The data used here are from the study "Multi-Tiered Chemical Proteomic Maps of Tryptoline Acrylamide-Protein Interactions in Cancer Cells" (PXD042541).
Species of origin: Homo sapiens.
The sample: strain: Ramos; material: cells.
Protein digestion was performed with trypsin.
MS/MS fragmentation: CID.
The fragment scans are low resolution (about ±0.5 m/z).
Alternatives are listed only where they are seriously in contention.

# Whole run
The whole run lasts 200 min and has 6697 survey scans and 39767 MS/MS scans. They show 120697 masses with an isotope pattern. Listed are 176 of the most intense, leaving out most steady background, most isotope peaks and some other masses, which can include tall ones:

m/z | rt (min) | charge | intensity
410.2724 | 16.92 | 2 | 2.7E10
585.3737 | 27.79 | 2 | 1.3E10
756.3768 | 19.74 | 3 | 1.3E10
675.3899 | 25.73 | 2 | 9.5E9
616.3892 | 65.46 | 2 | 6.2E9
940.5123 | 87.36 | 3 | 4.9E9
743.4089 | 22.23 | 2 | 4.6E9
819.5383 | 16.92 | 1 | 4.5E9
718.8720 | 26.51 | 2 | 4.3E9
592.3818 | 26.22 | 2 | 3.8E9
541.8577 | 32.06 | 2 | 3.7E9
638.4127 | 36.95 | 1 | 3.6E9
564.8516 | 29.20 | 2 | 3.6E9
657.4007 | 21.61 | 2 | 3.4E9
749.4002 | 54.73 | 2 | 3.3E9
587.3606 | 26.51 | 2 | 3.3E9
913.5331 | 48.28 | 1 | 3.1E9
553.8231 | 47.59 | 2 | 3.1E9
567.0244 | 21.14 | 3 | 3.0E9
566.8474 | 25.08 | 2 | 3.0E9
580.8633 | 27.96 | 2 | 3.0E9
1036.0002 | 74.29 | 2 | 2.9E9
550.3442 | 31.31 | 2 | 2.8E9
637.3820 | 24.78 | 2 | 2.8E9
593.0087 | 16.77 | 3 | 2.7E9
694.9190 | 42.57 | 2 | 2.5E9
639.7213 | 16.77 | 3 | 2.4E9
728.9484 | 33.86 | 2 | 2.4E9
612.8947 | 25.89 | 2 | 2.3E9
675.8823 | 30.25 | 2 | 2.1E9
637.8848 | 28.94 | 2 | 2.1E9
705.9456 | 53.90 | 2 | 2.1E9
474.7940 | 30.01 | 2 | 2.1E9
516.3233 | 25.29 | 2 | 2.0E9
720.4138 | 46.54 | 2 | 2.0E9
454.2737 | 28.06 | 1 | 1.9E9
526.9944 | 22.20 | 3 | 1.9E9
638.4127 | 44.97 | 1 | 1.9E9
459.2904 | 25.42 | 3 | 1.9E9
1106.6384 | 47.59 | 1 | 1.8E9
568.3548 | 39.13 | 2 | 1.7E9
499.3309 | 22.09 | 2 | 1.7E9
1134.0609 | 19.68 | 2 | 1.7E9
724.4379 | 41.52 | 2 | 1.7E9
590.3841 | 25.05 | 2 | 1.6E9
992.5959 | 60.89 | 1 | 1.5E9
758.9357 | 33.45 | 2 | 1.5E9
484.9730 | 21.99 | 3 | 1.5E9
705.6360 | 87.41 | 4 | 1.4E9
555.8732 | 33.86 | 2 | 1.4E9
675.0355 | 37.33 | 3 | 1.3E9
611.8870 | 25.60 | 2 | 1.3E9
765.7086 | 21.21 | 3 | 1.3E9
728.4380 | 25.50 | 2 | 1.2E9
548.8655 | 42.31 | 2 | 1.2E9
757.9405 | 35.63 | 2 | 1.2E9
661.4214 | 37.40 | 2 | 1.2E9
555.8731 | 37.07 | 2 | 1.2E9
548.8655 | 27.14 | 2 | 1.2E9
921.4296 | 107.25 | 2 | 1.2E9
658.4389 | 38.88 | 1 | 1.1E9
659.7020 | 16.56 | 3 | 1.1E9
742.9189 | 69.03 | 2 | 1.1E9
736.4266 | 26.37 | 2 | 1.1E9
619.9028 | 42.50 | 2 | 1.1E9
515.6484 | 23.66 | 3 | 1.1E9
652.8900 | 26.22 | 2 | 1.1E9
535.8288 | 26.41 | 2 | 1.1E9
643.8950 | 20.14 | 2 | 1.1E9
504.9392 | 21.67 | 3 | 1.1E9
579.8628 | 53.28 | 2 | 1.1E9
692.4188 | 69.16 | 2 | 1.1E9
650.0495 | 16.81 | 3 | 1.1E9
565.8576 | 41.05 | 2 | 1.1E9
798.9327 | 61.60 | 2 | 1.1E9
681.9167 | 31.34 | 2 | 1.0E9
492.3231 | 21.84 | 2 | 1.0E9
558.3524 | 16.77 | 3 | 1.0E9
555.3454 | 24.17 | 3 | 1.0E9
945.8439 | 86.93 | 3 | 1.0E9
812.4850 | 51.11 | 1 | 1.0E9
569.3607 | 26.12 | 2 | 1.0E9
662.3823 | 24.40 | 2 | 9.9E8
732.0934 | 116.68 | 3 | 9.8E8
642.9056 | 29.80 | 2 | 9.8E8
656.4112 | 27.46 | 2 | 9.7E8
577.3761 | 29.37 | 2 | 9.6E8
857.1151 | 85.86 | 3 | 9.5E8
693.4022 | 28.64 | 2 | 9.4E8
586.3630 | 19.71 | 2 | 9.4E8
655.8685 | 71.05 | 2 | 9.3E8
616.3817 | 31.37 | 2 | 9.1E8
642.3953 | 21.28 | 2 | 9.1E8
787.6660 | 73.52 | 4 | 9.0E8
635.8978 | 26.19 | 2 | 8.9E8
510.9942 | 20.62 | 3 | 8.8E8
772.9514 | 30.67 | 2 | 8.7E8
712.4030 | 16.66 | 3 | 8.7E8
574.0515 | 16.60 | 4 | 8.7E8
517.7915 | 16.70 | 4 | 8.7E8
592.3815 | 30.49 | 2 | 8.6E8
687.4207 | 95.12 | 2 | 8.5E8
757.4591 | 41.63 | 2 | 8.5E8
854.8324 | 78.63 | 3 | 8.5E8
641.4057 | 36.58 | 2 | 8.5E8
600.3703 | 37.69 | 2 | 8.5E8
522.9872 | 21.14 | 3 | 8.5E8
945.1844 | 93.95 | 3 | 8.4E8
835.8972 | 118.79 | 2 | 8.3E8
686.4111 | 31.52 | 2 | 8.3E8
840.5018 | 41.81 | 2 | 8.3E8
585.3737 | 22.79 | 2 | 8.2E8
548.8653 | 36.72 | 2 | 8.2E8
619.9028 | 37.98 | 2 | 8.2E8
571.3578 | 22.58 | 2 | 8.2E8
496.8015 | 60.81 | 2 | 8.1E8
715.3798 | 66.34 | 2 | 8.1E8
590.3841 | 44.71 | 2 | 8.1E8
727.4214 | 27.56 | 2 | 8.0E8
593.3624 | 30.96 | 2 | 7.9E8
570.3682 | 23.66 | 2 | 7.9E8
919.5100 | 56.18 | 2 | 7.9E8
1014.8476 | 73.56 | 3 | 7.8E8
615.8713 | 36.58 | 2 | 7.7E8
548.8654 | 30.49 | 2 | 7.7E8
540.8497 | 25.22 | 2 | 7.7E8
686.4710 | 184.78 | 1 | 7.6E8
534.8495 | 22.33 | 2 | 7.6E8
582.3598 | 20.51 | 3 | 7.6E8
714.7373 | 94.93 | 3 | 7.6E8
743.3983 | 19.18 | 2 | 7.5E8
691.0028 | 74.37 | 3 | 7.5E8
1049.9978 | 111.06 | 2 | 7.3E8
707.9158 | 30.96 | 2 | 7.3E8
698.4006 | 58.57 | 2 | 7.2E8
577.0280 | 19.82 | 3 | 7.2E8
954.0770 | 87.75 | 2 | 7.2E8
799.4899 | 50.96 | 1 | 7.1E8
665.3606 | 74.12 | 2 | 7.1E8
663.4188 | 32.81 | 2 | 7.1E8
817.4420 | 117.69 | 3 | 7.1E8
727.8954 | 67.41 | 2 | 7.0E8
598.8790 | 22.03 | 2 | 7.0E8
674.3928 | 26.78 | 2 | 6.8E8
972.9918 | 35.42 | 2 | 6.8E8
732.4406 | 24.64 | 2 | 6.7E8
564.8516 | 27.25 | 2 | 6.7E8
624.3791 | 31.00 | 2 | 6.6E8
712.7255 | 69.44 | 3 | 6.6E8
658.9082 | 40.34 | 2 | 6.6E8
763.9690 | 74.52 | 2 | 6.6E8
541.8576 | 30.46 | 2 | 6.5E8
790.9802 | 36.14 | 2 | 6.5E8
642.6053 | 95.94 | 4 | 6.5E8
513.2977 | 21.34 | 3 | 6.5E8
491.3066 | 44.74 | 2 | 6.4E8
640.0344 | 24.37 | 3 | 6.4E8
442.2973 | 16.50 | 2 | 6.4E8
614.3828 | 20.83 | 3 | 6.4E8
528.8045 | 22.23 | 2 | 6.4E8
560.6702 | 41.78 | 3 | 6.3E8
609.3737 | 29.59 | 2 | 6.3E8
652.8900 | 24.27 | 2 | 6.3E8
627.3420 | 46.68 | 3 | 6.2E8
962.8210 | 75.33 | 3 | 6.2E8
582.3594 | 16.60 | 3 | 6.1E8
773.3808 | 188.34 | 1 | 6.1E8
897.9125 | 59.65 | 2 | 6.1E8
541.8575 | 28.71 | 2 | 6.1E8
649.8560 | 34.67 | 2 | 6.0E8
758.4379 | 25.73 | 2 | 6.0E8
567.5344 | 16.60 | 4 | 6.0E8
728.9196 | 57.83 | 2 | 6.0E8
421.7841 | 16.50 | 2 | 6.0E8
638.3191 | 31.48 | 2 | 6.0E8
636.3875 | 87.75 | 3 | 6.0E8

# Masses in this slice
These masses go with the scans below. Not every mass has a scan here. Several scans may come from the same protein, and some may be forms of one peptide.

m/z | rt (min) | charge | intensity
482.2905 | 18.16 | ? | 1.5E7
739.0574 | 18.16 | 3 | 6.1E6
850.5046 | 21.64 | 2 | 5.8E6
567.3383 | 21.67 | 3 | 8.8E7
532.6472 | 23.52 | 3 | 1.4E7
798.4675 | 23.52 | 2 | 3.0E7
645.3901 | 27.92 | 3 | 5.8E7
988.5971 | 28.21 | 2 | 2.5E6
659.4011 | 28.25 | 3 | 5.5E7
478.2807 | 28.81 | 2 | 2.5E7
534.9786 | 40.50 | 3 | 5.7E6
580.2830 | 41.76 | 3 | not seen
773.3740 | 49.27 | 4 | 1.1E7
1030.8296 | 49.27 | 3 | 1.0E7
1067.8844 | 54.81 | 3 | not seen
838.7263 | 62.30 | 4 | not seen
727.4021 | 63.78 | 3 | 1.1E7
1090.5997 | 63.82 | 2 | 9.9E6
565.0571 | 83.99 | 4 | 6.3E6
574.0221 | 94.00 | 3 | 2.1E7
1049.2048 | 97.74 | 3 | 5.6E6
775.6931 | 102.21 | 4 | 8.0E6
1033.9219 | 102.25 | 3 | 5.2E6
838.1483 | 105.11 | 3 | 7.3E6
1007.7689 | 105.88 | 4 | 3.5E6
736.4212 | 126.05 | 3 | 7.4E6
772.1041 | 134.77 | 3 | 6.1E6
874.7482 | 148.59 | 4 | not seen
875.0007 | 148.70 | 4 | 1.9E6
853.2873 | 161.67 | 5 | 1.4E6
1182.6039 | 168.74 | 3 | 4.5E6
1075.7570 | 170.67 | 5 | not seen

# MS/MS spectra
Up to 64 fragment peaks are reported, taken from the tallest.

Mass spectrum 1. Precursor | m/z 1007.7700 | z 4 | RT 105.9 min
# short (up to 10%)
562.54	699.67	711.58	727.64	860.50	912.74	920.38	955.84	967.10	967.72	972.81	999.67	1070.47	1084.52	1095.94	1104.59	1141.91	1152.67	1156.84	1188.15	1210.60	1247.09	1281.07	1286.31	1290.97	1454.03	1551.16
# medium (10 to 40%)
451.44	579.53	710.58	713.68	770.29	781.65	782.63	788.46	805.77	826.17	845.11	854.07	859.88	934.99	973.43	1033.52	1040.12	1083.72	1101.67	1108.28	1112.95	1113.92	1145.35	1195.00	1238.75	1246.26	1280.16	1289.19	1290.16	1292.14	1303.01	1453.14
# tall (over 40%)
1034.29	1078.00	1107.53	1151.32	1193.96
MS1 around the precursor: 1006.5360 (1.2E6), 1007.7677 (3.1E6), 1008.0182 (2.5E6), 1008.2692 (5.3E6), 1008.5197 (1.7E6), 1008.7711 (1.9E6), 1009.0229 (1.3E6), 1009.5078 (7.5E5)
Proposed sequence: [TMTpro]-QQIEELENHLATQANNSHITPQDLSMAMQK[TMTpro]
Reliability: high
From: Nucleoporin p58/p45 (NUP58, Q9BVL2)
Peak identities: 451.44 -> y1, 562.54 -> y2-NH3, 579.53 -> y2, 710.58 -> y3, 711.58 -> y3 M+1, 713.68 -> b9++, 770.29 -> b10++, 781.65 -> y4, 788.46 -> b18+++, 805.77 -> b11++, 826.17 -> b19+++, 859.88 -> b20+++, 912.74 -> y5, 920.38 -> b13++, 955.84 -> b14++, 999.67 -> y6, 1095.94 -> y17++, 1210.60 -> y19++ or y8-NH3

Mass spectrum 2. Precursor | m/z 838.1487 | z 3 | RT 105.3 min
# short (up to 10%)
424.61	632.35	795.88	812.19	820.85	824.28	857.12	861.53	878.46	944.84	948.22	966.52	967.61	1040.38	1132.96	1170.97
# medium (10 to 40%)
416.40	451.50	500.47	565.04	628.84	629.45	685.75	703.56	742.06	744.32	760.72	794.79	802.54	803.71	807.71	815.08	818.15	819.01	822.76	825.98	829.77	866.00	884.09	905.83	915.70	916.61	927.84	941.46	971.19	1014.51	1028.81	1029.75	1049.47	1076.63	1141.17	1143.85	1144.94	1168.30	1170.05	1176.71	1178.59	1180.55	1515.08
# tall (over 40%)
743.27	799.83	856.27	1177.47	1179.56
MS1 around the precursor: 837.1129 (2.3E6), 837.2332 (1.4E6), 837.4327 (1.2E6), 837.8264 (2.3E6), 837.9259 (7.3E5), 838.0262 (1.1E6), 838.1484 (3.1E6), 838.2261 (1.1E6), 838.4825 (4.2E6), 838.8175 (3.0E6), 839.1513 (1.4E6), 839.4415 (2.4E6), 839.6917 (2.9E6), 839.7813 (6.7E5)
Proposed sequence: [TMTpro]-FK[TMTpro]DEQIDILVATDVAAR
Reliability: high
From: Probable ATP-dependent RNA helicase DDX27 (DDX27, Q96GQ7)
Peak identities: 416.40 -> y4, 500.47 -> b3++, 565.04 -> b4++, 628.84 -> y12++ or b5++, 632.35 -> y6, 685.75 -> b6++, 703.56 -> y7, 743.27 -> b7++, 799.83 -> b8++, 802.54 -> y8, 815.08 -> y15++, 856.27 -> b9++, 905.83 -> b10++, 915.70 -> y9, 916.61 -> y9 M+1, 941.46 -> b11++, 1028.81 -> y10, 1029.75 -> y10 M+1, 1040.38 -> b13-H2O++, 1049.47 -> b13++, 1143.85 -> y11, 1144.94 -> y11 M+1, 1170.05 -> b16++

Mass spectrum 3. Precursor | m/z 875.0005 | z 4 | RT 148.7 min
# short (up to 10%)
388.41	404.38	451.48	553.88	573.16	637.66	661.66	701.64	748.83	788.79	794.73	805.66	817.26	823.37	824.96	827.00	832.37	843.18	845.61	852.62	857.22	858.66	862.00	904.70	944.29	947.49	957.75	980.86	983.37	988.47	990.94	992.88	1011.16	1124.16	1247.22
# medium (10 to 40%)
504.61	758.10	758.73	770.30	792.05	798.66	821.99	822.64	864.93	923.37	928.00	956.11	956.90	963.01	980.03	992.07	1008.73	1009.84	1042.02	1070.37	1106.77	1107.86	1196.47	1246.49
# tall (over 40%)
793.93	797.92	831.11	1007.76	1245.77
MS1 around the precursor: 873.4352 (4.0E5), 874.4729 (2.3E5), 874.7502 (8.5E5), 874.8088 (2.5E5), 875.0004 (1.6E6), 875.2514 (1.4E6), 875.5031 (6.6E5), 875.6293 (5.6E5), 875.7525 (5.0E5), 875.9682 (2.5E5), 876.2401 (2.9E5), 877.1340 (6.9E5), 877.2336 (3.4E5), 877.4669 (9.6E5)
Proposed sequence: [TMTpro]-VNLTLADLEQLAGSDLK[TMTpro]VPNEDTK[TMTpro] as its M+1 isotope
Reliability: low
Alternatives: [TMTpro]-VNLTLADLEQLAGSDLK[TMTpro]VPN[Deamidated]EDTK[TMTpro] (very low); [TMTpro]-VN[Deamidated]LTLADLEQLAGSDLK[TMTpro]VPNEDTK[TMTpro] (very low); [TMTpro]-VNLTLADLEQ[Deamidated]LAGSDLK[TMTpro]VPNEDTK[TMTpro] (very low)
From: Nucleolar protein 8 (NOL8, Q76FK4)
Peak identities (top candidate): 404.38 -> b1, 451.48 -> y1, 504.61 -> y6++, 553.88 -> y7++, 758.10 -> b11++, 770.30 -> y8++, 793.93 -> b12++, 821.99 -> b13++, 845.61 -> b5, 923.37 -> b15++, 956.11 -> y12++ or y21+++, 980.03 -> b16++, 1007.76 -> y6, 1008.73 -> y6 M+1, 1106.77 -> y7

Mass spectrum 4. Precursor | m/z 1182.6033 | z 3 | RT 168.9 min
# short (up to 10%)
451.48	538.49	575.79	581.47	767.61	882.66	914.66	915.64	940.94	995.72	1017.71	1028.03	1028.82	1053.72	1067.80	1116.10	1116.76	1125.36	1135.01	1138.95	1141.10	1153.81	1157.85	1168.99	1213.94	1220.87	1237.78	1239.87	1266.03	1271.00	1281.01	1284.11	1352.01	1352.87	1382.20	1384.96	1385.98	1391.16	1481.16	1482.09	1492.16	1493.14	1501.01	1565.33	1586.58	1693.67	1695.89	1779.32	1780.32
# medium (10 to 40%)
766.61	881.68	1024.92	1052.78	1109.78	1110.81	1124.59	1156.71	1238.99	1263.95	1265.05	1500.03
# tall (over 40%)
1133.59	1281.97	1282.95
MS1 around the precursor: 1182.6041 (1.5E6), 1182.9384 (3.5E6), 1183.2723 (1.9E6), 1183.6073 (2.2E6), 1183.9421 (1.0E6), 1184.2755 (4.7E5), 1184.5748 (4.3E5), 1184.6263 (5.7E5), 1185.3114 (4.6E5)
Proposed sequence: [TMTpro]-IGEDFSNTIPISSLTWELEGGNDPMSK[TMTpro]
Reliability: high
From: Nucleolar protein 8 (NOL8, Q76FK4)
Peak identities: 451.48 -> y1, 538.49 -> y2, 766.61 -> y4, 767.61 -> y4 M+1, 881.68 -> y5, 882.66 -> y5 M+1, 995.72 -> y6, 1024.92 -> b16-H2O++, 1052.78 -> y7, 1053.72 -> y7 M+1, 1067.80 -> b7, 1109.78 -> y8, 1110.81 -> y8 M+1, 1220.87 -> y9-H2O, 1238.99 -> y9 or b20-H2O++, 1263.95 -> b9-H2O, 1265.05 -> b9-H2O M+1, 1281.97 -> b9, 1282.95 -> b9 M+1, 1352.01 -> y10, 1352.87 -> y10 M+1, 1391.16 -> b23++, 1492.16 -> b11, 1493.14 -> b11 M+1, 1779.32 -> b14, 1780.32 -> b14 M+1

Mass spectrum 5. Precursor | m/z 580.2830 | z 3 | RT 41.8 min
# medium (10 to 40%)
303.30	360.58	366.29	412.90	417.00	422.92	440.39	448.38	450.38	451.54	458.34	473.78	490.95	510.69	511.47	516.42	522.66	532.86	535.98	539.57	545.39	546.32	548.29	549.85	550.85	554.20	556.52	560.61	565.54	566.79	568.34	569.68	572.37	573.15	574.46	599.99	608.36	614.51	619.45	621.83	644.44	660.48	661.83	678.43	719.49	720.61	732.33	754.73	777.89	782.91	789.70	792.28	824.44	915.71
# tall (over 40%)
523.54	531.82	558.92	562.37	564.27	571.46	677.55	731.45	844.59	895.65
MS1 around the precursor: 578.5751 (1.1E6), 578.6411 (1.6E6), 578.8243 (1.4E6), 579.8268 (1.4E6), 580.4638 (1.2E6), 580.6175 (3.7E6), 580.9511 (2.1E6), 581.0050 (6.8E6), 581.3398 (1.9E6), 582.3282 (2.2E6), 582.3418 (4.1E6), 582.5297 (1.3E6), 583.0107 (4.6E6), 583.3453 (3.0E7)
Proposed sequence: [TMTpro]-DAADFAIC[Carbamidomethyl]MHAGR
Reliability: high
From: E3 SUMO-protein ligase ZNF451 (ZNF451, Q9Y4E5)
Peak identities: 303.30 -> y3, 366.29 -> y6++, 422.92 -> y7++, 440.39 -> y4, 448.38 -> b6++, 458.34 -> y8++, 531.82 -> y9++, 562.37 -> b3, 571.46 -> y5, 572.37 -> y5 M+1, 660.48 -> y12++, 677.55 -> b4, 678.43 -> b4 M+1, 731.45 -> y6, 732.33 -> y6 M+1, 754.73 -> b11++, 844.59 -> y7, 895.65 -> b6

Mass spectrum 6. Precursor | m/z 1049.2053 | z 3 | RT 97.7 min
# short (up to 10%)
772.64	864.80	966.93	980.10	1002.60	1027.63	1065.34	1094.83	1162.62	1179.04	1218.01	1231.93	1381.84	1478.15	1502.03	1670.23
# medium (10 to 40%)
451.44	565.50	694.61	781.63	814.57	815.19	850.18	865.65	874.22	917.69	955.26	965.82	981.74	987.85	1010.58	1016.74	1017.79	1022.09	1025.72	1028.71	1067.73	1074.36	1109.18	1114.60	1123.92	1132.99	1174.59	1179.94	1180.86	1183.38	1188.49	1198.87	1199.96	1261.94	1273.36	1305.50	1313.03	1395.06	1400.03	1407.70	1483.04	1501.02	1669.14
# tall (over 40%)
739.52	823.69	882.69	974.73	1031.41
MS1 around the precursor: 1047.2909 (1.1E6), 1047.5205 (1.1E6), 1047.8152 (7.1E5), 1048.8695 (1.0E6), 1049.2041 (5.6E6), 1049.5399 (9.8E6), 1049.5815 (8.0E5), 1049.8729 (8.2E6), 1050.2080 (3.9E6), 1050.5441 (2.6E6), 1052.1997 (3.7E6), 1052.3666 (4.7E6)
Proposed sequence: SSSAGFSFGTGVINSTPAPANTIVTSENK[TMTpro]
Reliability: high
From: Nuclear pore complex protein Nup153 (NUP153, P49790)
Peak identities: 451.44 -> y1, 565.50 -> y2, 694.61 -> y3, 739.52 -> y11++, 781.63 -> y4, 823.69 -> y13++, 874.22 -> y14++, 882.69 -> y5, 917.69 -> y15++, 965.82 -> y16-H2O++, 974.73 -> y16++, 981.74 -> y6, 1031.41 -> y17++, 1067.73 -> b12-H2O, 1074.36 -> b23-H2O++, 1094.83 -> y7, 1109.18 -> y19++, 1123.92 -> b24-H2O++, 1132.99 -> b24++, 1183.38 -> b25++, 1188.49 -> y21++, 1198.87 -> b13, 1199.96 -> b13 M+1, 1218.01 -> b26-H2O++, 1261.94 -> y22++, 1305.50 -> y23++, 1381.84 -> b15-H2O, 1407.70 -> y25++, 1501.02 -> b16, 1502.03 -> b16 M+1

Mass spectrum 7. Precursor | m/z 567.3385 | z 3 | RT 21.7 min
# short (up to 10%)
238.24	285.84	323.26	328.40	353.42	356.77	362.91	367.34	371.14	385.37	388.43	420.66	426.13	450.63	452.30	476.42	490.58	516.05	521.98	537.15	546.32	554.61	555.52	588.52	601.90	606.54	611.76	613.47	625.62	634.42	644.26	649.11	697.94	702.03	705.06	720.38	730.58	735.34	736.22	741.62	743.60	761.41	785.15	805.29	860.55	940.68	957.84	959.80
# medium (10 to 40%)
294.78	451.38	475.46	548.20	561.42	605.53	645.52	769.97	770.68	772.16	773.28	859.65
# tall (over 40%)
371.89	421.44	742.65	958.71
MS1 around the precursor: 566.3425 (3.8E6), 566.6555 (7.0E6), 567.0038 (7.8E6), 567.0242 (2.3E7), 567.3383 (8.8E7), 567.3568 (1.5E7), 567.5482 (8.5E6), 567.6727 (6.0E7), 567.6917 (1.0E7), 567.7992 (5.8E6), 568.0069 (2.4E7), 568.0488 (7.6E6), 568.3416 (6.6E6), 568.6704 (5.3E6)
Proposed sequence: [TMTpro]-AVPGTEVPGHK[TMTpro]
Reliability: high
From: Nucleolar protein 8 (NOL8, Q76FK4)
Peak identities: 294.78 -> y2++, 356.77 -> b5-H2O++, 371.89 -> y4++, 421.44 -> y5++, 451.38 -> y1, 452.30 -> y1 M+1, 475.46 -> b2, 476.42 -> b2 M+1, 548.20 -> b9-H2O++, 561.42 -> parent-H2O+++, 588.52 -> y2, 613.47 -> y9++, 625.62 -> b10++, 645.52 -> y3, 730.58 -> b5, 742.65 -> y4, 743.60 -> y4 M+1, 859.65 -> b6, 860.55 -> b6 M+1, 940.68 -> b7-H2O, 958.71 -> b7, 959.80 -> b7 M+1

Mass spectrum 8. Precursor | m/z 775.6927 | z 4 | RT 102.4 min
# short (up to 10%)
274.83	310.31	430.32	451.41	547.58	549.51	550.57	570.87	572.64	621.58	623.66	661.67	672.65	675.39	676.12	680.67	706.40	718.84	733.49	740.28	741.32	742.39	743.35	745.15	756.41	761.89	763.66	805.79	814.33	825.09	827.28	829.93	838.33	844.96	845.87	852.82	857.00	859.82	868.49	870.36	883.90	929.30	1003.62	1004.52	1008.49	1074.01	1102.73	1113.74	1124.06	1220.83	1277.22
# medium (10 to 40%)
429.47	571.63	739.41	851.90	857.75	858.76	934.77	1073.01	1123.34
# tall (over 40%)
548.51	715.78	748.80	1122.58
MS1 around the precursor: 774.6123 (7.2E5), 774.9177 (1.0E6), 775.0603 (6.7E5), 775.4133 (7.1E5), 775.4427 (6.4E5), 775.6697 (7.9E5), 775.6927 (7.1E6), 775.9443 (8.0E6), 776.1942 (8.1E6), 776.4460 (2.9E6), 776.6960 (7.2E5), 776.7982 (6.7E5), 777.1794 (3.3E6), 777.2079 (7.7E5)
Proposed sequence: [TMTpro]-FVASK[TMTpro]PLEEEEM[Oxidation]EVPVLPK[TMTpro]
Reliability: high
From: Nuclear pore complex protein Nup153 (NUP153, P49790)
Peak identities: 274.83 -> y2++, 429.47 -> y5++, 451.41 -> y1, 548.51 -> y2, 549.51 -> y2 M+1, 571.63 -> b5++, 661.67 -> y3, 672.65 -> y9-H2O++, 741.32 -> b8++, 805.79 -> b9++, 857.75 -> y5, 858.76 -> y5 M+1, 870.36 -> b10++, 934.77 -> b11++, 1008.49 -> b12++, 1073.01 -> b13++, 1122.58 -> b14++

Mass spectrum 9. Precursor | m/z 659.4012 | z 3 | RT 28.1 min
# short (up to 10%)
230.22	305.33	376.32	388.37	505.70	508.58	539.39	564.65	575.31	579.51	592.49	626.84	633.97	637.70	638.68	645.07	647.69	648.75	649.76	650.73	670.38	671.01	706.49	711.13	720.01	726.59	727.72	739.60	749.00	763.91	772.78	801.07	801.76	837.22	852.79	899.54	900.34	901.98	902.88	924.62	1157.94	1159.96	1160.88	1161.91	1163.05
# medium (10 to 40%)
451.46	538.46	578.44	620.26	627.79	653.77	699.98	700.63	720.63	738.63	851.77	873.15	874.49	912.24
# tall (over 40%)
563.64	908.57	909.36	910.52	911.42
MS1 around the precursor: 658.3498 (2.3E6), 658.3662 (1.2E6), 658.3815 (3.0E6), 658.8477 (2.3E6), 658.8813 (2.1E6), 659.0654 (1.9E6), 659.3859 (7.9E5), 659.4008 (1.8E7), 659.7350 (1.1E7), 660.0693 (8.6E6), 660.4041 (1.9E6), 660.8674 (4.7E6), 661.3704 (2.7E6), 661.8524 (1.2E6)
Proposed sequence: [TMTpro]-ASDK[TMTpro]DITVSK[TMTpro]
Reliability: high
From: Nuclear pore complex protein Nup153 (NUP153, P49790)
Peak identities: 376.32 -> b1, 451.46 -> y1, 538.46 -> y2, 539.39 -> y2 M+1, 563.64 -> b5++, 578.44 -> b3, 579.51 -> b3 M+1, 620.26 -> b6++, 637.70 -> y3, 653.77 -> parent-H2O+++, 699.98 -> y7++, 720.01 -> b8++, 738.63 -> y4, 739.60 -> y4 M+1, 763.91 -> b9++, 801.07 -> y9++, 851.77 -> y5, 852.79 -> y5 M+1

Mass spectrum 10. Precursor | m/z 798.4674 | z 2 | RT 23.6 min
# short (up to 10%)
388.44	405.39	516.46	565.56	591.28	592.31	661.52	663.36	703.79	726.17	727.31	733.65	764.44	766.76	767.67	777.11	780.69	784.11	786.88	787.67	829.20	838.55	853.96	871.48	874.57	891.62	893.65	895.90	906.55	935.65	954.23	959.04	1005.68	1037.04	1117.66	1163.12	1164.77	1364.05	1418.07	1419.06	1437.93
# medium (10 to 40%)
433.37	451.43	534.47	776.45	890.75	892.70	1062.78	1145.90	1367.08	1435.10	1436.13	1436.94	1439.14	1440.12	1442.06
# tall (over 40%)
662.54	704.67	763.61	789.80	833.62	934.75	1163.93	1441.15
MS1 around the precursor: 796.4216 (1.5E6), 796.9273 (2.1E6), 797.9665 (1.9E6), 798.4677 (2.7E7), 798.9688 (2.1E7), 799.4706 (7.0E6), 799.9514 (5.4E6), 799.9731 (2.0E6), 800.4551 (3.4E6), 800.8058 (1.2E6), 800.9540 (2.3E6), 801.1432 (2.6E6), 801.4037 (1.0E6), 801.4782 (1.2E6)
Proposed sequence: [TMTpro]-QTGIETPNK[TMTpro]
Reliability: high
From: Nuclear pore complex protein Nup153 (NUP153, P49790)
Peak identities: 405.39 -> a1, 433.37 -> b1, 451.43 -> y1, 516.46 -> b2-H2O, 534.47 -> b2, 565.56 -> y2, 662.54 -> y3, 663.36 -> y3 M+1, 704.67 -> b4, 763.61 -> y4, 764.44 -> y4 M+1, 789.80 -> parent-H2O++, 833.62 -> b5, 874.57 -> y5-H2O, 892.70 -> y5, 893.65 -> y5 M+1, 934.75 -> b6, 935.65 -> b6 M+1, 1005.68 -> y6, 1062.78 -> y7, 1145.90 -> b8 or y8-H2O, 1163.93 -> y8, 1164.77 -> y8 M+1

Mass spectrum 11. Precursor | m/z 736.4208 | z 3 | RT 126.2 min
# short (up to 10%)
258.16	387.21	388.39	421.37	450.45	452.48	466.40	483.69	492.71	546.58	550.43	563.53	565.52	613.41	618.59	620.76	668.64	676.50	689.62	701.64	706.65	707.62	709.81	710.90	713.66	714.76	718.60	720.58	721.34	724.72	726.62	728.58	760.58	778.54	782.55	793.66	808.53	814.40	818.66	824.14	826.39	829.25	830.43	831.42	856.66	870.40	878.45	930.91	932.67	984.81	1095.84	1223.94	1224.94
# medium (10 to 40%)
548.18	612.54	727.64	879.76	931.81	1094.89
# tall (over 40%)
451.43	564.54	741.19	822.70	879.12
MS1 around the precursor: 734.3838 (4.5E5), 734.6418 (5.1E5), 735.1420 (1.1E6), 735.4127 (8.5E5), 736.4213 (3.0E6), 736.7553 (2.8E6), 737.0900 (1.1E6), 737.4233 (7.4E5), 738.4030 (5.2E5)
Proposed sequence: [TMTpro]-LSLAEIYEQEYIK[TMTpro]
Reliability: high
From: U3 small nucleolar ribonucleoprotein protein MPP10 (MPHOSPH10, O00566)
Peak identities: 451.43 -> y1, 452.48 -> y1 M+1, 466.40 -> b6++, 546.58 -> y2-H2O, 548.18 -> b7++, 564.54 -> y2, 565.52 -> y2 M+1, 612.54 -> b8++, 618.59 -> b3, 676.50 -> b9++, 689.62 -> b4, 727.64 -> y3, 728.58 -> y3 M+1, 741.19 -> b10++, 818.66 -> b5, 822.70 -> b11++, 856.66 -> y4, 879.12 -> b12++, 931.81 -> b6, 932.67 -> b6 M+1, 984.81 -> y5, 1094.89 -> b7, 1095.84 -> b7 M+1, 1223.94 -> b8, 1224.94 -> b8 M+1

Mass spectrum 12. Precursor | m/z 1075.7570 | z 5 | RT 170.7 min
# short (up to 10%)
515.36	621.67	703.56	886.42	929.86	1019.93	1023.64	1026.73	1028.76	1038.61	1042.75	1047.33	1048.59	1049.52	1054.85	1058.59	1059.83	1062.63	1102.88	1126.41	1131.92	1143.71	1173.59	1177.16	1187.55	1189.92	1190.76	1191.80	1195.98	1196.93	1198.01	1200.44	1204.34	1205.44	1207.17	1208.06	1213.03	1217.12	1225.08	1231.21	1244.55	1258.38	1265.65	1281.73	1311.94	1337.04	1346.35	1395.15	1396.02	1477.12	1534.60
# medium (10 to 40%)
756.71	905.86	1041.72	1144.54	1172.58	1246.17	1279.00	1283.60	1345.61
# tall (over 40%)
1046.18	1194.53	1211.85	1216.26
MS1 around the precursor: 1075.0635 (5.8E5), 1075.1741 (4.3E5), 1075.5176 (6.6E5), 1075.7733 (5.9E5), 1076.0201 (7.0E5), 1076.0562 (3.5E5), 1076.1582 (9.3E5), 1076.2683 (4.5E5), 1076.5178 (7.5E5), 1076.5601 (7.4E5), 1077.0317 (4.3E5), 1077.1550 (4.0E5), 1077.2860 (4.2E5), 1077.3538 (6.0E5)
Proposed sequence: no confident match

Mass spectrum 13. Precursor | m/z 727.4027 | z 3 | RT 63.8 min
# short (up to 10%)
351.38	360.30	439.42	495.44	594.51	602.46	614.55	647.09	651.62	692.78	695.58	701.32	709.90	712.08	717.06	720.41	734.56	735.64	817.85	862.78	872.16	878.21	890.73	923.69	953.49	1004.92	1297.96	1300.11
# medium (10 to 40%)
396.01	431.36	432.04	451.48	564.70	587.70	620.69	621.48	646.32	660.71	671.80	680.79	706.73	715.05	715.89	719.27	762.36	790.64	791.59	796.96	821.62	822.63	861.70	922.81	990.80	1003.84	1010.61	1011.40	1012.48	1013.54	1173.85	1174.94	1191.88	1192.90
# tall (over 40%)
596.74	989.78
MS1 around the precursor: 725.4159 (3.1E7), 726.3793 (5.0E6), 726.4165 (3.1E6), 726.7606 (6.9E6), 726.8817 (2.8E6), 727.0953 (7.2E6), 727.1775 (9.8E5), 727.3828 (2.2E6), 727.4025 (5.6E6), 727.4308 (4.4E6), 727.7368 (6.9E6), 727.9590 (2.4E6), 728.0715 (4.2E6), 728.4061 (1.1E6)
Proposed sequence: [TMTpro]-IDSVAAQPTATSPVVYTR
Reliability: high
From: Nuclear pore complex protein Nup153 (NUP153, P49790)
Peak identities: 396.01 -> b5++, 431.36 -> b6++, 439.42 -> y3, 587.70 -> y11-H2O++, 594.51 -> b9++, 596.74 -> y11++, 602.46 -> b3-H2O, 620.69 -> b3, 651.62 -> y12-H2O++, 660.71 -> y12++, 671.80 -> b11-H2O++, 680.79 -> b11++, 715.05 -> b12-H2O++, 734.56 -> y6, 790.64 -> b5, 791.59 -> b5 M+1, 821.62 -> y7, 861.70 -> b6, 922.81 -> y8, 923.69 -> y8 M+1, 953.49 -> b16++, 989.78 -> b7, 990.80 -> b7 M+1, 1003.84 -> b17++, 1191.88 -> y11, 1192.90 -> y11 M+1

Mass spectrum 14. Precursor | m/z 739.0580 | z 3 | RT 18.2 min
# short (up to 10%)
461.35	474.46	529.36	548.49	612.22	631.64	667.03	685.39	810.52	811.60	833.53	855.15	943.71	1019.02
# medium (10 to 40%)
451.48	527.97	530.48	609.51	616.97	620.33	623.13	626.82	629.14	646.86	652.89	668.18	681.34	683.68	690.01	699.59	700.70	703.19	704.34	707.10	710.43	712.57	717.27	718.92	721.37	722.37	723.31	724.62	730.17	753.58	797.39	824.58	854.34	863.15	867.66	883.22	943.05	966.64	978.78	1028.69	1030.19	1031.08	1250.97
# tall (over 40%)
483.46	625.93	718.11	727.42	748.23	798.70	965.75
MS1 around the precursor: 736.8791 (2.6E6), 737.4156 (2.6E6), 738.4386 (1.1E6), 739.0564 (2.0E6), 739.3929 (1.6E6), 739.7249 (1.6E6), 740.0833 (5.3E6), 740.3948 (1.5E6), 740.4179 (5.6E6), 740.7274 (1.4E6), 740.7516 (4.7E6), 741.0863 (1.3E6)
Proposed sequence: C[Carbamidomethyl]VAC[Carbamidomethyl]ETPK[TMTpro]PGTC[Carbamidomethyl]VK[TMTpro]
Reliability: high
From: Nuclear pore complex protein Nup153 (NUP153, P49790)
Peak identities: 451.48 -> y1, 483.46 -> y6++, 620.33 -> b5, 625.93 -> b8++, 652.89 -> y12+++, 699.59 -> y7++, 703.19 -> b10++, 710.43 -> y3, 721.37 -> b6, 722.37 -> b6 M+1, 748.23 -> y8++, 753.58 -> b11++, 798.70 -> y9++, 811.60 -> y4, 833.53 -> b12++, 863.15 -> y10++, 883.22 -> b13++, 943.05 -> y11++, 965.75 -> y6, 966.64 -> y6 M+1, 978.78 -> y12++

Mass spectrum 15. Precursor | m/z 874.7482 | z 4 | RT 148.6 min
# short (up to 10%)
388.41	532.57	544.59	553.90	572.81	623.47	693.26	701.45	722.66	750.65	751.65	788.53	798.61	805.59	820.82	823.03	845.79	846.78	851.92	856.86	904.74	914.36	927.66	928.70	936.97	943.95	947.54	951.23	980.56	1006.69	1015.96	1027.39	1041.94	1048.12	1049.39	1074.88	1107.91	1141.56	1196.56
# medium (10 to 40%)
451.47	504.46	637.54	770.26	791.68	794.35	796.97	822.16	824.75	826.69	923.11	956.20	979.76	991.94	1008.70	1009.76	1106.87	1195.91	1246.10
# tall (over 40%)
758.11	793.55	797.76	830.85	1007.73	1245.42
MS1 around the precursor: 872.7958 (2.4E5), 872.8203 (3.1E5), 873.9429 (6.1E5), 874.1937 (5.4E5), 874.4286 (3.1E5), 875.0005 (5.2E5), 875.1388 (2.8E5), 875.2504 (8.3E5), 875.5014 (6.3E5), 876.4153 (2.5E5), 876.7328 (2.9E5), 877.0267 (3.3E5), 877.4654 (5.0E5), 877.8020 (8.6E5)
Proposed sequence: [TMTpro]-VNLTLADLEQLAGSDLK[TMTpro]VPNEDTK[TMTpro]
Reliability: fairly high
From: Nucleolar protein 8 (NOL8, Q76FK4)
Peak identities: 451.47 -> y1, 504.46 -> y6++, 758.11 -> b11++, 770.26 -> y8++, 793.55 -> b12++, 822.16 -> b13++, 826.69 -> y9++, 845.79 -> b5, 846.78 -> b5 M+1, 923.11 -> b15++, 956.20 -> y12++ or y21+++, 979.76 -> b16++, 991.94 -> y13++, 1007.73 -> y6, 1008.70 -> y6 M+1, 1106.87 -> y7, 1107.91 -> y7 M+1, 1195.91 -> b17++, 1245.42 -> b18++

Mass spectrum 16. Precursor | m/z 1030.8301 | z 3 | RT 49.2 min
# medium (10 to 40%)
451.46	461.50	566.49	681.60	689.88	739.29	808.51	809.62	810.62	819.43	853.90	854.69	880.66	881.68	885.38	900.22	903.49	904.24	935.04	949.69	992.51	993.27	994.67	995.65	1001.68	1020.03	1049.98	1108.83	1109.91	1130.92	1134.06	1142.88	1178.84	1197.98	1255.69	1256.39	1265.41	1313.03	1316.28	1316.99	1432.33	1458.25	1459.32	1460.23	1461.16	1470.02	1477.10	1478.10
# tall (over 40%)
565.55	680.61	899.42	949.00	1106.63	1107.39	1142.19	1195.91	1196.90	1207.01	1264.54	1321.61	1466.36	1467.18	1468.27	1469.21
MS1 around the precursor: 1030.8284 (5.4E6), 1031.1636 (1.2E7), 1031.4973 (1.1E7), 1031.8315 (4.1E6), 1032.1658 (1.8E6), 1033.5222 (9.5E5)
Proposed sequence: [TMTpro]-RPIGSWEC[Carbamidomethyl]SVC[Carbamidomethyl]C[Carbamidomethyl]VSNNAEDNK[TMTpro]
Reliability: high
From: Nuclear pore complex protein Nup153 (NUP153, P49790)
Peak identities: 451.46 -> y1, 461.50 -> b1, 565.55 -> y2, 566.49 -> y2 M+1, 680.61 -> y3, 681.60 -> y3 M+1, 739.29 -> b10++, 809.62 -> y4, 810.62 -> y4 M+1, 880.66 -> y5, 881.68 -> y5 M+1, 994.67 -> y6, 1001.68 -> b6, 1108.83 -> y7, 1109.91 -> y7 M+1, 1130.92 -> b7, 1195.91 -> y8, 1196.90 -> y8 M+1

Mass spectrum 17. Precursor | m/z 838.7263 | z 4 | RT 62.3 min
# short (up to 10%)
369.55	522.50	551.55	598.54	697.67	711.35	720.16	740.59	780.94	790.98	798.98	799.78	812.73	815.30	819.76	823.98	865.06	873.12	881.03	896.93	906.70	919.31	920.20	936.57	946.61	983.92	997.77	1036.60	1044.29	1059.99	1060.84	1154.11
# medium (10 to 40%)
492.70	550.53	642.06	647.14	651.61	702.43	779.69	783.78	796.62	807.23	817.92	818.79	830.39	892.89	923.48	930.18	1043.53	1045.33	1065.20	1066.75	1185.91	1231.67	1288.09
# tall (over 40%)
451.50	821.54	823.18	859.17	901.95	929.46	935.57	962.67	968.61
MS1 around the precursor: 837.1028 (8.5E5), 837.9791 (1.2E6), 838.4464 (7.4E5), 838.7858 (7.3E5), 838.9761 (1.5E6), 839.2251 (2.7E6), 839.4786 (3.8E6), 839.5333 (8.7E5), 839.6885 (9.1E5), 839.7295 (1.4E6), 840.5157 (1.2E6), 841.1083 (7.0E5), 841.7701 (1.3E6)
Proposed sequence: unidentified

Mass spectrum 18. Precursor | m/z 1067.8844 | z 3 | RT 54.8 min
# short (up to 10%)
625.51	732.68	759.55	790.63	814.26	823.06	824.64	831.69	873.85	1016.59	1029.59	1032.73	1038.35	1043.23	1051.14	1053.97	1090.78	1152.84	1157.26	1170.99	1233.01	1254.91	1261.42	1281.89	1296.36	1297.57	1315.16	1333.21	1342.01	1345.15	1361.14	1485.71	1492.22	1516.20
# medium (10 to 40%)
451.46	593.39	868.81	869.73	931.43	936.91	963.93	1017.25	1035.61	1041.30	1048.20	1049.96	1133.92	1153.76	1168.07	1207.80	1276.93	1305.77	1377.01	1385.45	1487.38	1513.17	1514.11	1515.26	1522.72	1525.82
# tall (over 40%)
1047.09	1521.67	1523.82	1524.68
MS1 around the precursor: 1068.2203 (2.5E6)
Proposed sequence: [TMTpro]-C[Carbamidomethyl]QPVFSFGNSEQTK[TMTpro]DENSSK[TMTpro]
Reliability: fairly high
From: Nuclear pore complex protein Nup153 (NUP153, P49790)
Peak identities: 451.46 -> y1, 593.39 -> b2, 625.51 -> y3, 823.06 -> y9++, 868.81 -> y5, 931.43 -> y11++, 1016.59 -> y13++, 1133.92 -> y15++, 1152.84 -> b7-H2O, 1153.76 -> b7-NH3, 1168.07 -> b15++, 1296.36 -> y18-H2O++, 1342.01 -> b9

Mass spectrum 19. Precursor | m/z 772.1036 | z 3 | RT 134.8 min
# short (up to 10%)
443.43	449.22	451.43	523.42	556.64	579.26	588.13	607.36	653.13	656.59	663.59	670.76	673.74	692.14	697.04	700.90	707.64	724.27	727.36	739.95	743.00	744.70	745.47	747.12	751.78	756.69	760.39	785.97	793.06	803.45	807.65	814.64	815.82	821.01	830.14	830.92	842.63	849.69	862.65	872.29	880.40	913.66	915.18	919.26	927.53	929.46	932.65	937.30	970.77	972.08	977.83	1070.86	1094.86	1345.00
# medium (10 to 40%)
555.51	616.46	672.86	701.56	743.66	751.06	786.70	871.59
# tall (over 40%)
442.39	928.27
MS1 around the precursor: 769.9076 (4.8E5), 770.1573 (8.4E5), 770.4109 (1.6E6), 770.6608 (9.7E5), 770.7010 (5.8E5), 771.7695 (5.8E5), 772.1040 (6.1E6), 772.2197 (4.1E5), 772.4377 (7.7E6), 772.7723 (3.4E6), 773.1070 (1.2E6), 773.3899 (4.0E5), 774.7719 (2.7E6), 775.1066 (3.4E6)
Proposed sequence: [TMTpro]-QLQEELEGLGVASTLPGLR
Reliability: high
From: Isoform 1 of Putative E3 ubiquitin-protein ligase UNKL (UNKL, Q9H9P5-1) (or a close relative)
Peak identities: 442.39 -> y4, 443.43 -> y4 M+1, 555.51 -> y5, 556.64 -> y5 M+1, 616.46 -> b8++, 656.59 -> y6, 672.86 -> b9++, 701.56 -> b10++, 743.66 -> y7, 744.70 -> y7 M+1, 751.06 -> b11++, 786.70 -> b12++, 814.64 -> y8, 815.82 -> y8 M+1, 830.14 -> b13++, 871.59 -> b14-H2O++, 913.66 -> y9, 928.27 -> b15-H2O++, 932.65 -> b5, 937.30 -> b15++, 970.77 -> y10, 1070.86 -> b18++, 1345.00 -> b9

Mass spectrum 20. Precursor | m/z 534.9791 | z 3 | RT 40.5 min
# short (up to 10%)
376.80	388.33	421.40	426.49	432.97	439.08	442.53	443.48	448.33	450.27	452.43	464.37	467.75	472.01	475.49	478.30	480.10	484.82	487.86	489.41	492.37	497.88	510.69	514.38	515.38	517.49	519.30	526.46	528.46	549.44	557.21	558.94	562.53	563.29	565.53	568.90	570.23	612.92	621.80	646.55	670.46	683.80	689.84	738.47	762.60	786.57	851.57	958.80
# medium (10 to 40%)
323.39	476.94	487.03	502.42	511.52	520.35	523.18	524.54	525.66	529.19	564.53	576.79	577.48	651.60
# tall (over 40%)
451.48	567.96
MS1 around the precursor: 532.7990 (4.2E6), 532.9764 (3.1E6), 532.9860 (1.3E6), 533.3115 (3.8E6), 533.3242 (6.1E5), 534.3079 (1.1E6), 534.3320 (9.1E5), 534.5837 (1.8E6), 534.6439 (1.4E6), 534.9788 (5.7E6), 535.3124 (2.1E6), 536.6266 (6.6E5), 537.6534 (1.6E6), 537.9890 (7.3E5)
Proposed sequence: [TMTpro]-SDSSGLTSLK[TMTpro]
Reliability: fairly high
From: Nucleolar protein 8 (NOL8, Q76FK4)
Peak identities: 451.48 -> y1, 452.43 -> y1 M+1, 476.94 -> b7++, 489.41 -> b2-H2O, 511.52 -> b8-H2O++, 520.35 -> b8++, 529.19 -> parent-H2O+++, 564.53 -> y2, 565.53 -> y2 M+1, 567.96 -> b9-H2O++, 576.79 -> b9++, 651.60 -> y3, 738.47 -> b5, 851.57 -> b6

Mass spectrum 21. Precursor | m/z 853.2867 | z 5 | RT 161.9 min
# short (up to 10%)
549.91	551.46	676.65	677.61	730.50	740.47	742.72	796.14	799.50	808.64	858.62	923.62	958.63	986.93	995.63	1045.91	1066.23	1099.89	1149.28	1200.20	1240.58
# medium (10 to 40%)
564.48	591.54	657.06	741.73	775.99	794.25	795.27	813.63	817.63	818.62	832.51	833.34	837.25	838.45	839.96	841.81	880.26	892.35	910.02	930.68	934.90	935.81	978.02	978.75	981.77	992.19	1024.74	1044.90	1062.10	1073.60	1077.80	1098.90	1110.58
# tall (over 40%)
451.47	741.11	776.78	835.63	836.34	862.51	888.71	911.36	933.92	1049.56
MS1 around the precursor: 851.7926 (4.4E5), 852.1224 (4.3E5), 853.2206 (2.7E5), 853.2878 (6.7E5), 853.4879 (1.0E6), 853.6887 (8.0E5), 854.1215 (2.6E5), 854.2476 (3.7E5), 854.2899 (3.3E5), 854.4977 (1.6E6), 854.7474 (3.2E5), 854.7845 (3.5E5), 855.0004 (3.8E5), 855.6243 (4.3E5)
Proposed sequence: [TMTpro]-VVSNLPAITMEEVAPVSVSDAALLAPEEIK[TMTpro]EK[TMTpro]
Reliability: fairly high
From: U3 small nucleolar ribonucleoprotein protein MPP10 (MPHOSPH10, O00566)
Peak identities: 451.47 -> y1, 741.11 -> y7++, 776.78 -> y8++, 799.50 -> b5-H2O, 817.63 -> b5, 818.62 -> b5 M+1, 833.34 -> y9++, 835.63 -> y18+++, 1098.90 -> b8, 1099.89 -> b8 M+1

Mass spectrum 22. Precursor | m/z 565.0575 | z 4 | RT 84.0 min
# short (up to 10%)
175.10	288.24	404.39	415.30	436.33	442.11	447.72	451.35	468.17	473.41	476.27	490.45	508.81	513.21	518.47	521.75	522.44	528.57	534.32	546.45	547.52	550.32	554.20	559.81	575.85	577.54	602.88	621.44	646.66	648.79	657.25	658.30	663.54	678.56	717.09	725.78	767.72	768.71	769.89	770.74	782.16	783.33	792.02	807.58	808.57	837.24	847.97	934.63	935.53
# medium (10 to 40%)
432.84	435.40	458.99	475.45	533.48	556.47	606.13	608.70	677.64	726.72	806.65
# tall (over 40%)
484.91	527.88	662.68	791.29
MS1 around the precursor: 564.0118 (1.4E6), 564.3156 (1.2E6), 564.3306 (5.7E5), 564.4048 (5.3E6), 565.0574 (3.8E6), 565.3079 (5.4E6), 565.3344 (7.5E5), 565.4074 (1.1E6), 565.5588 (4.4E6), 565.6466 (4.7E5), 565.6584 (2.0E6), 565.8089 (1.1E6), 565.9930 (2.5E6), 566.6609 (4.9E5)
Proposed sequence: [TMTpro]-IDFQHAHGLQELEFIR
Reliability: high
From: E3 SUMO-protein ligase ZNF451 (ZNF451, Q9Y4E5)
Peak identities: 288.24 -> y2, 435.40 -> y3, 436.33 -> y3 M+1, 484.91 -> b10+++, 527.88 -> b11+++, 533.48 -> b2, 534.32 -> b2 M+1, 546.45 -> y4-H2O, 606.13 -> b8++, 621.44 -> y10++, 657.25 -> y11++, 662.68 -> b9++, 677.64 -> y5, 678.56 -> y5 M+1, 725.78 -> y12++, 726.72 -> b10++, 791.29 -> b11++, 806.65 -> y6, 807.58 -> y6 M+1, 934.63 -> y7

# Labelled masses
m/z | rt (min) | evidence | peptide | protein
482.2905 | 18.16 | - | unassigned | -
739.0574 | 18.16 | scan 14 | C[Carbamidomethyl]VAC[Carbamidomethyl]ETPK[TMTpro]PGTC[Carbamidomethyl]VK[TMTpro] | NUP153
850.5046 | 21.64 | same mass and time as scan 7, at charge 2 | [TMTpro]-AVPGTEVPGHK[TMTpro] | NOL8
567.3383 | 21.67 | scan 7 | [TMTpro]-AVPGTEVPGHK[TMTpro] | NOL8
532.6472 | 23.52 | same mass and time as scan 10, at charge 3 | [TMTpro]-QTGIETPNK[TMTpro] | NUP153
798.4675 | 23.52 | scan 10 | [TMTpro]-QTGIETPNK[TMTpro] | NUP153
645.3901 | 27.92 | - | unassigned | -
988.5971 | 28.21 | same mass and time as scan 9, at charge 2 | [TMTpro]-ASDK[TMTpro]DITVSK[TMTpro] | NUP153
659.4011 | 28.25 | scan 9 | [TMTpro]-ASDK[TMTpro]DITVSK[TMTpro] | NUP153
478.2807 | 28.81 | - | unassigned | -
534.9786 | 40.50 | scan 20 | [TMTpro]-SDSSGLTSLK[TMTpro] | NOL8
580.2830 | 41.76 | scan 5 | [TMTpro]-DAADFAIC[Carbamidomethyl]MHAGR | ZNF451
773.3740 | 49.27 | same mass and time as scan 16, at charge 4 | [TMTpro]-RPIGSWEC[Carbamidomethyl]SVC[Carbamidomethyl]C[Carbamidomethyl]VSNNAEDNK[TMTpro] | NUP153
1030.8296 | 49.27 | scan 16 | [TMTpro]-RPIGSWEC[Carbamidomethyl]SVC[Carbamidomethyl]C[Carbamidomethyl]VSNNAEDNK[TMTpro] | NUP153
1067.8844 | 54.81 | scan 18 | [TMTpro]-C[Carbamidomethyl]QPVFSFGNSEQTK[TMTpro]DENSSK[TMTpro] | NUP153
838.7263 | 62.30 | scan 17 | unassigned | -
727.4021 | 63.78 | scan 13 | [TMTpro]-IDSVAAQPTATSPVVYTR | NUP153
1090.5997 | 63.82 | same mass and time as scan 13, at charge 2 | [TMTpro]-IDSVAAQPTATSPVVYTR | NUP153
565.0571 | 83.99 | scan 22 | [TMTpro]-IDFQHAHGLQELEFIR | ZNF451
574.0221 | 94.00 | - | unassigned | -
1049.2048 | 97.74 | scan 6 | SSSAGFSFGTGVINSTPAPANTIVTSENK[TMTpro] | NUP153
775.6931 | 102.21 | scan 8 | [TMTpro]-FVASK[TMTpro]PLEEEEM[Oxidation]EVPVLPK[TMTpro] | NUP153
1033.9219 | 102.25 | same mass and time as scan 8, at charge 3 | [TMTpro]-FVASK[TMTpro]PLEEEEM[Oxidation]EVPVLPK[TMTpro] | NUP153
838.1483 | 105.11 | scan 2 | [TMTpro]-FK[TMTpro]DEQIDILVATDVAAR | DDX27
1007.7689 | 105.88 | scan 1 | [TMTpro]-QQIEELENHLATQANNSHITPQDLSMAMQK[TMTpro] | NUP58
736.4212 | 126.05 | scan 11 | [TMTpro]-LSLAEIYEQEYIK[TMTpro] | MPHOSPH10
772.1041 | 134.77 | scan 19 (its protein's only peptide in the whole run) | [TMTpro]-QLQEELEGLGVASTLPGLR | UNKL (or a close relative) (rests on one peptide)
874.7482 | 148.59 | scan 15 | [TMTpro]-VNLTLADLEQLAGSDLK[TMTpro]VPNEDTK[TMTpro] | NOL8
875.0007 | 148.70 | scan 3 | [TMTpro]-VNLTLADLEQLAGSDLK[TMTpro]VPNEDTK[TMTpro] as its M+1 isotope (uncertain) | NOL8
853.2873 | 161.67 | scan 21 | [TMTpro]-VVSNLPAITMEEVAPVSVSDAALLAPEEIK[TMTpro]EK[TMTpro] | MPHOSPH10
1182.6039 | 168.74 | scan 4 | [TMTpro]-IGEDFSNTIPISSLTWELEGGNDPMSK[TMTpro] | NOL8
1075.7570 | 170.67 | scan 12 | unassigned | -

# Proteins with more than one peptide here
- Scans 3, 4, 7, 15 and 20: 4 peptides of Nucleolar protein 8 (NOL8, Q76FK4). These scans cover residues 129-139, 178-204, 484-507 and 712-721 of its 1167 residues.
- Scans 5 and 22: 2 peptides of E3 SUMO-protein ligase ZNF451 (ZNF451, Q9Y4E5). These scans cover residues 107-122 and 952-964 of its 1061 residues.
- Scans 6, 8, 9, 10, 13, 14, 16 and 18: 8 peptides of Nuclear pore complex protein Nup153 (NUP153, P49790). These scans cover residues 191-200, 456-474, 622-639, 694-702, 742-755, 792-812, 1017-1045 and 1129-1148 of its 1475 residues.
- Scans 11 and 21: 2 peptides of U3 small nucleolar ribonucleoprotein protein MPP10 (MPHOSPH10, O00566). These scans cover residues 467-479 and 526-557 of its 681 residues.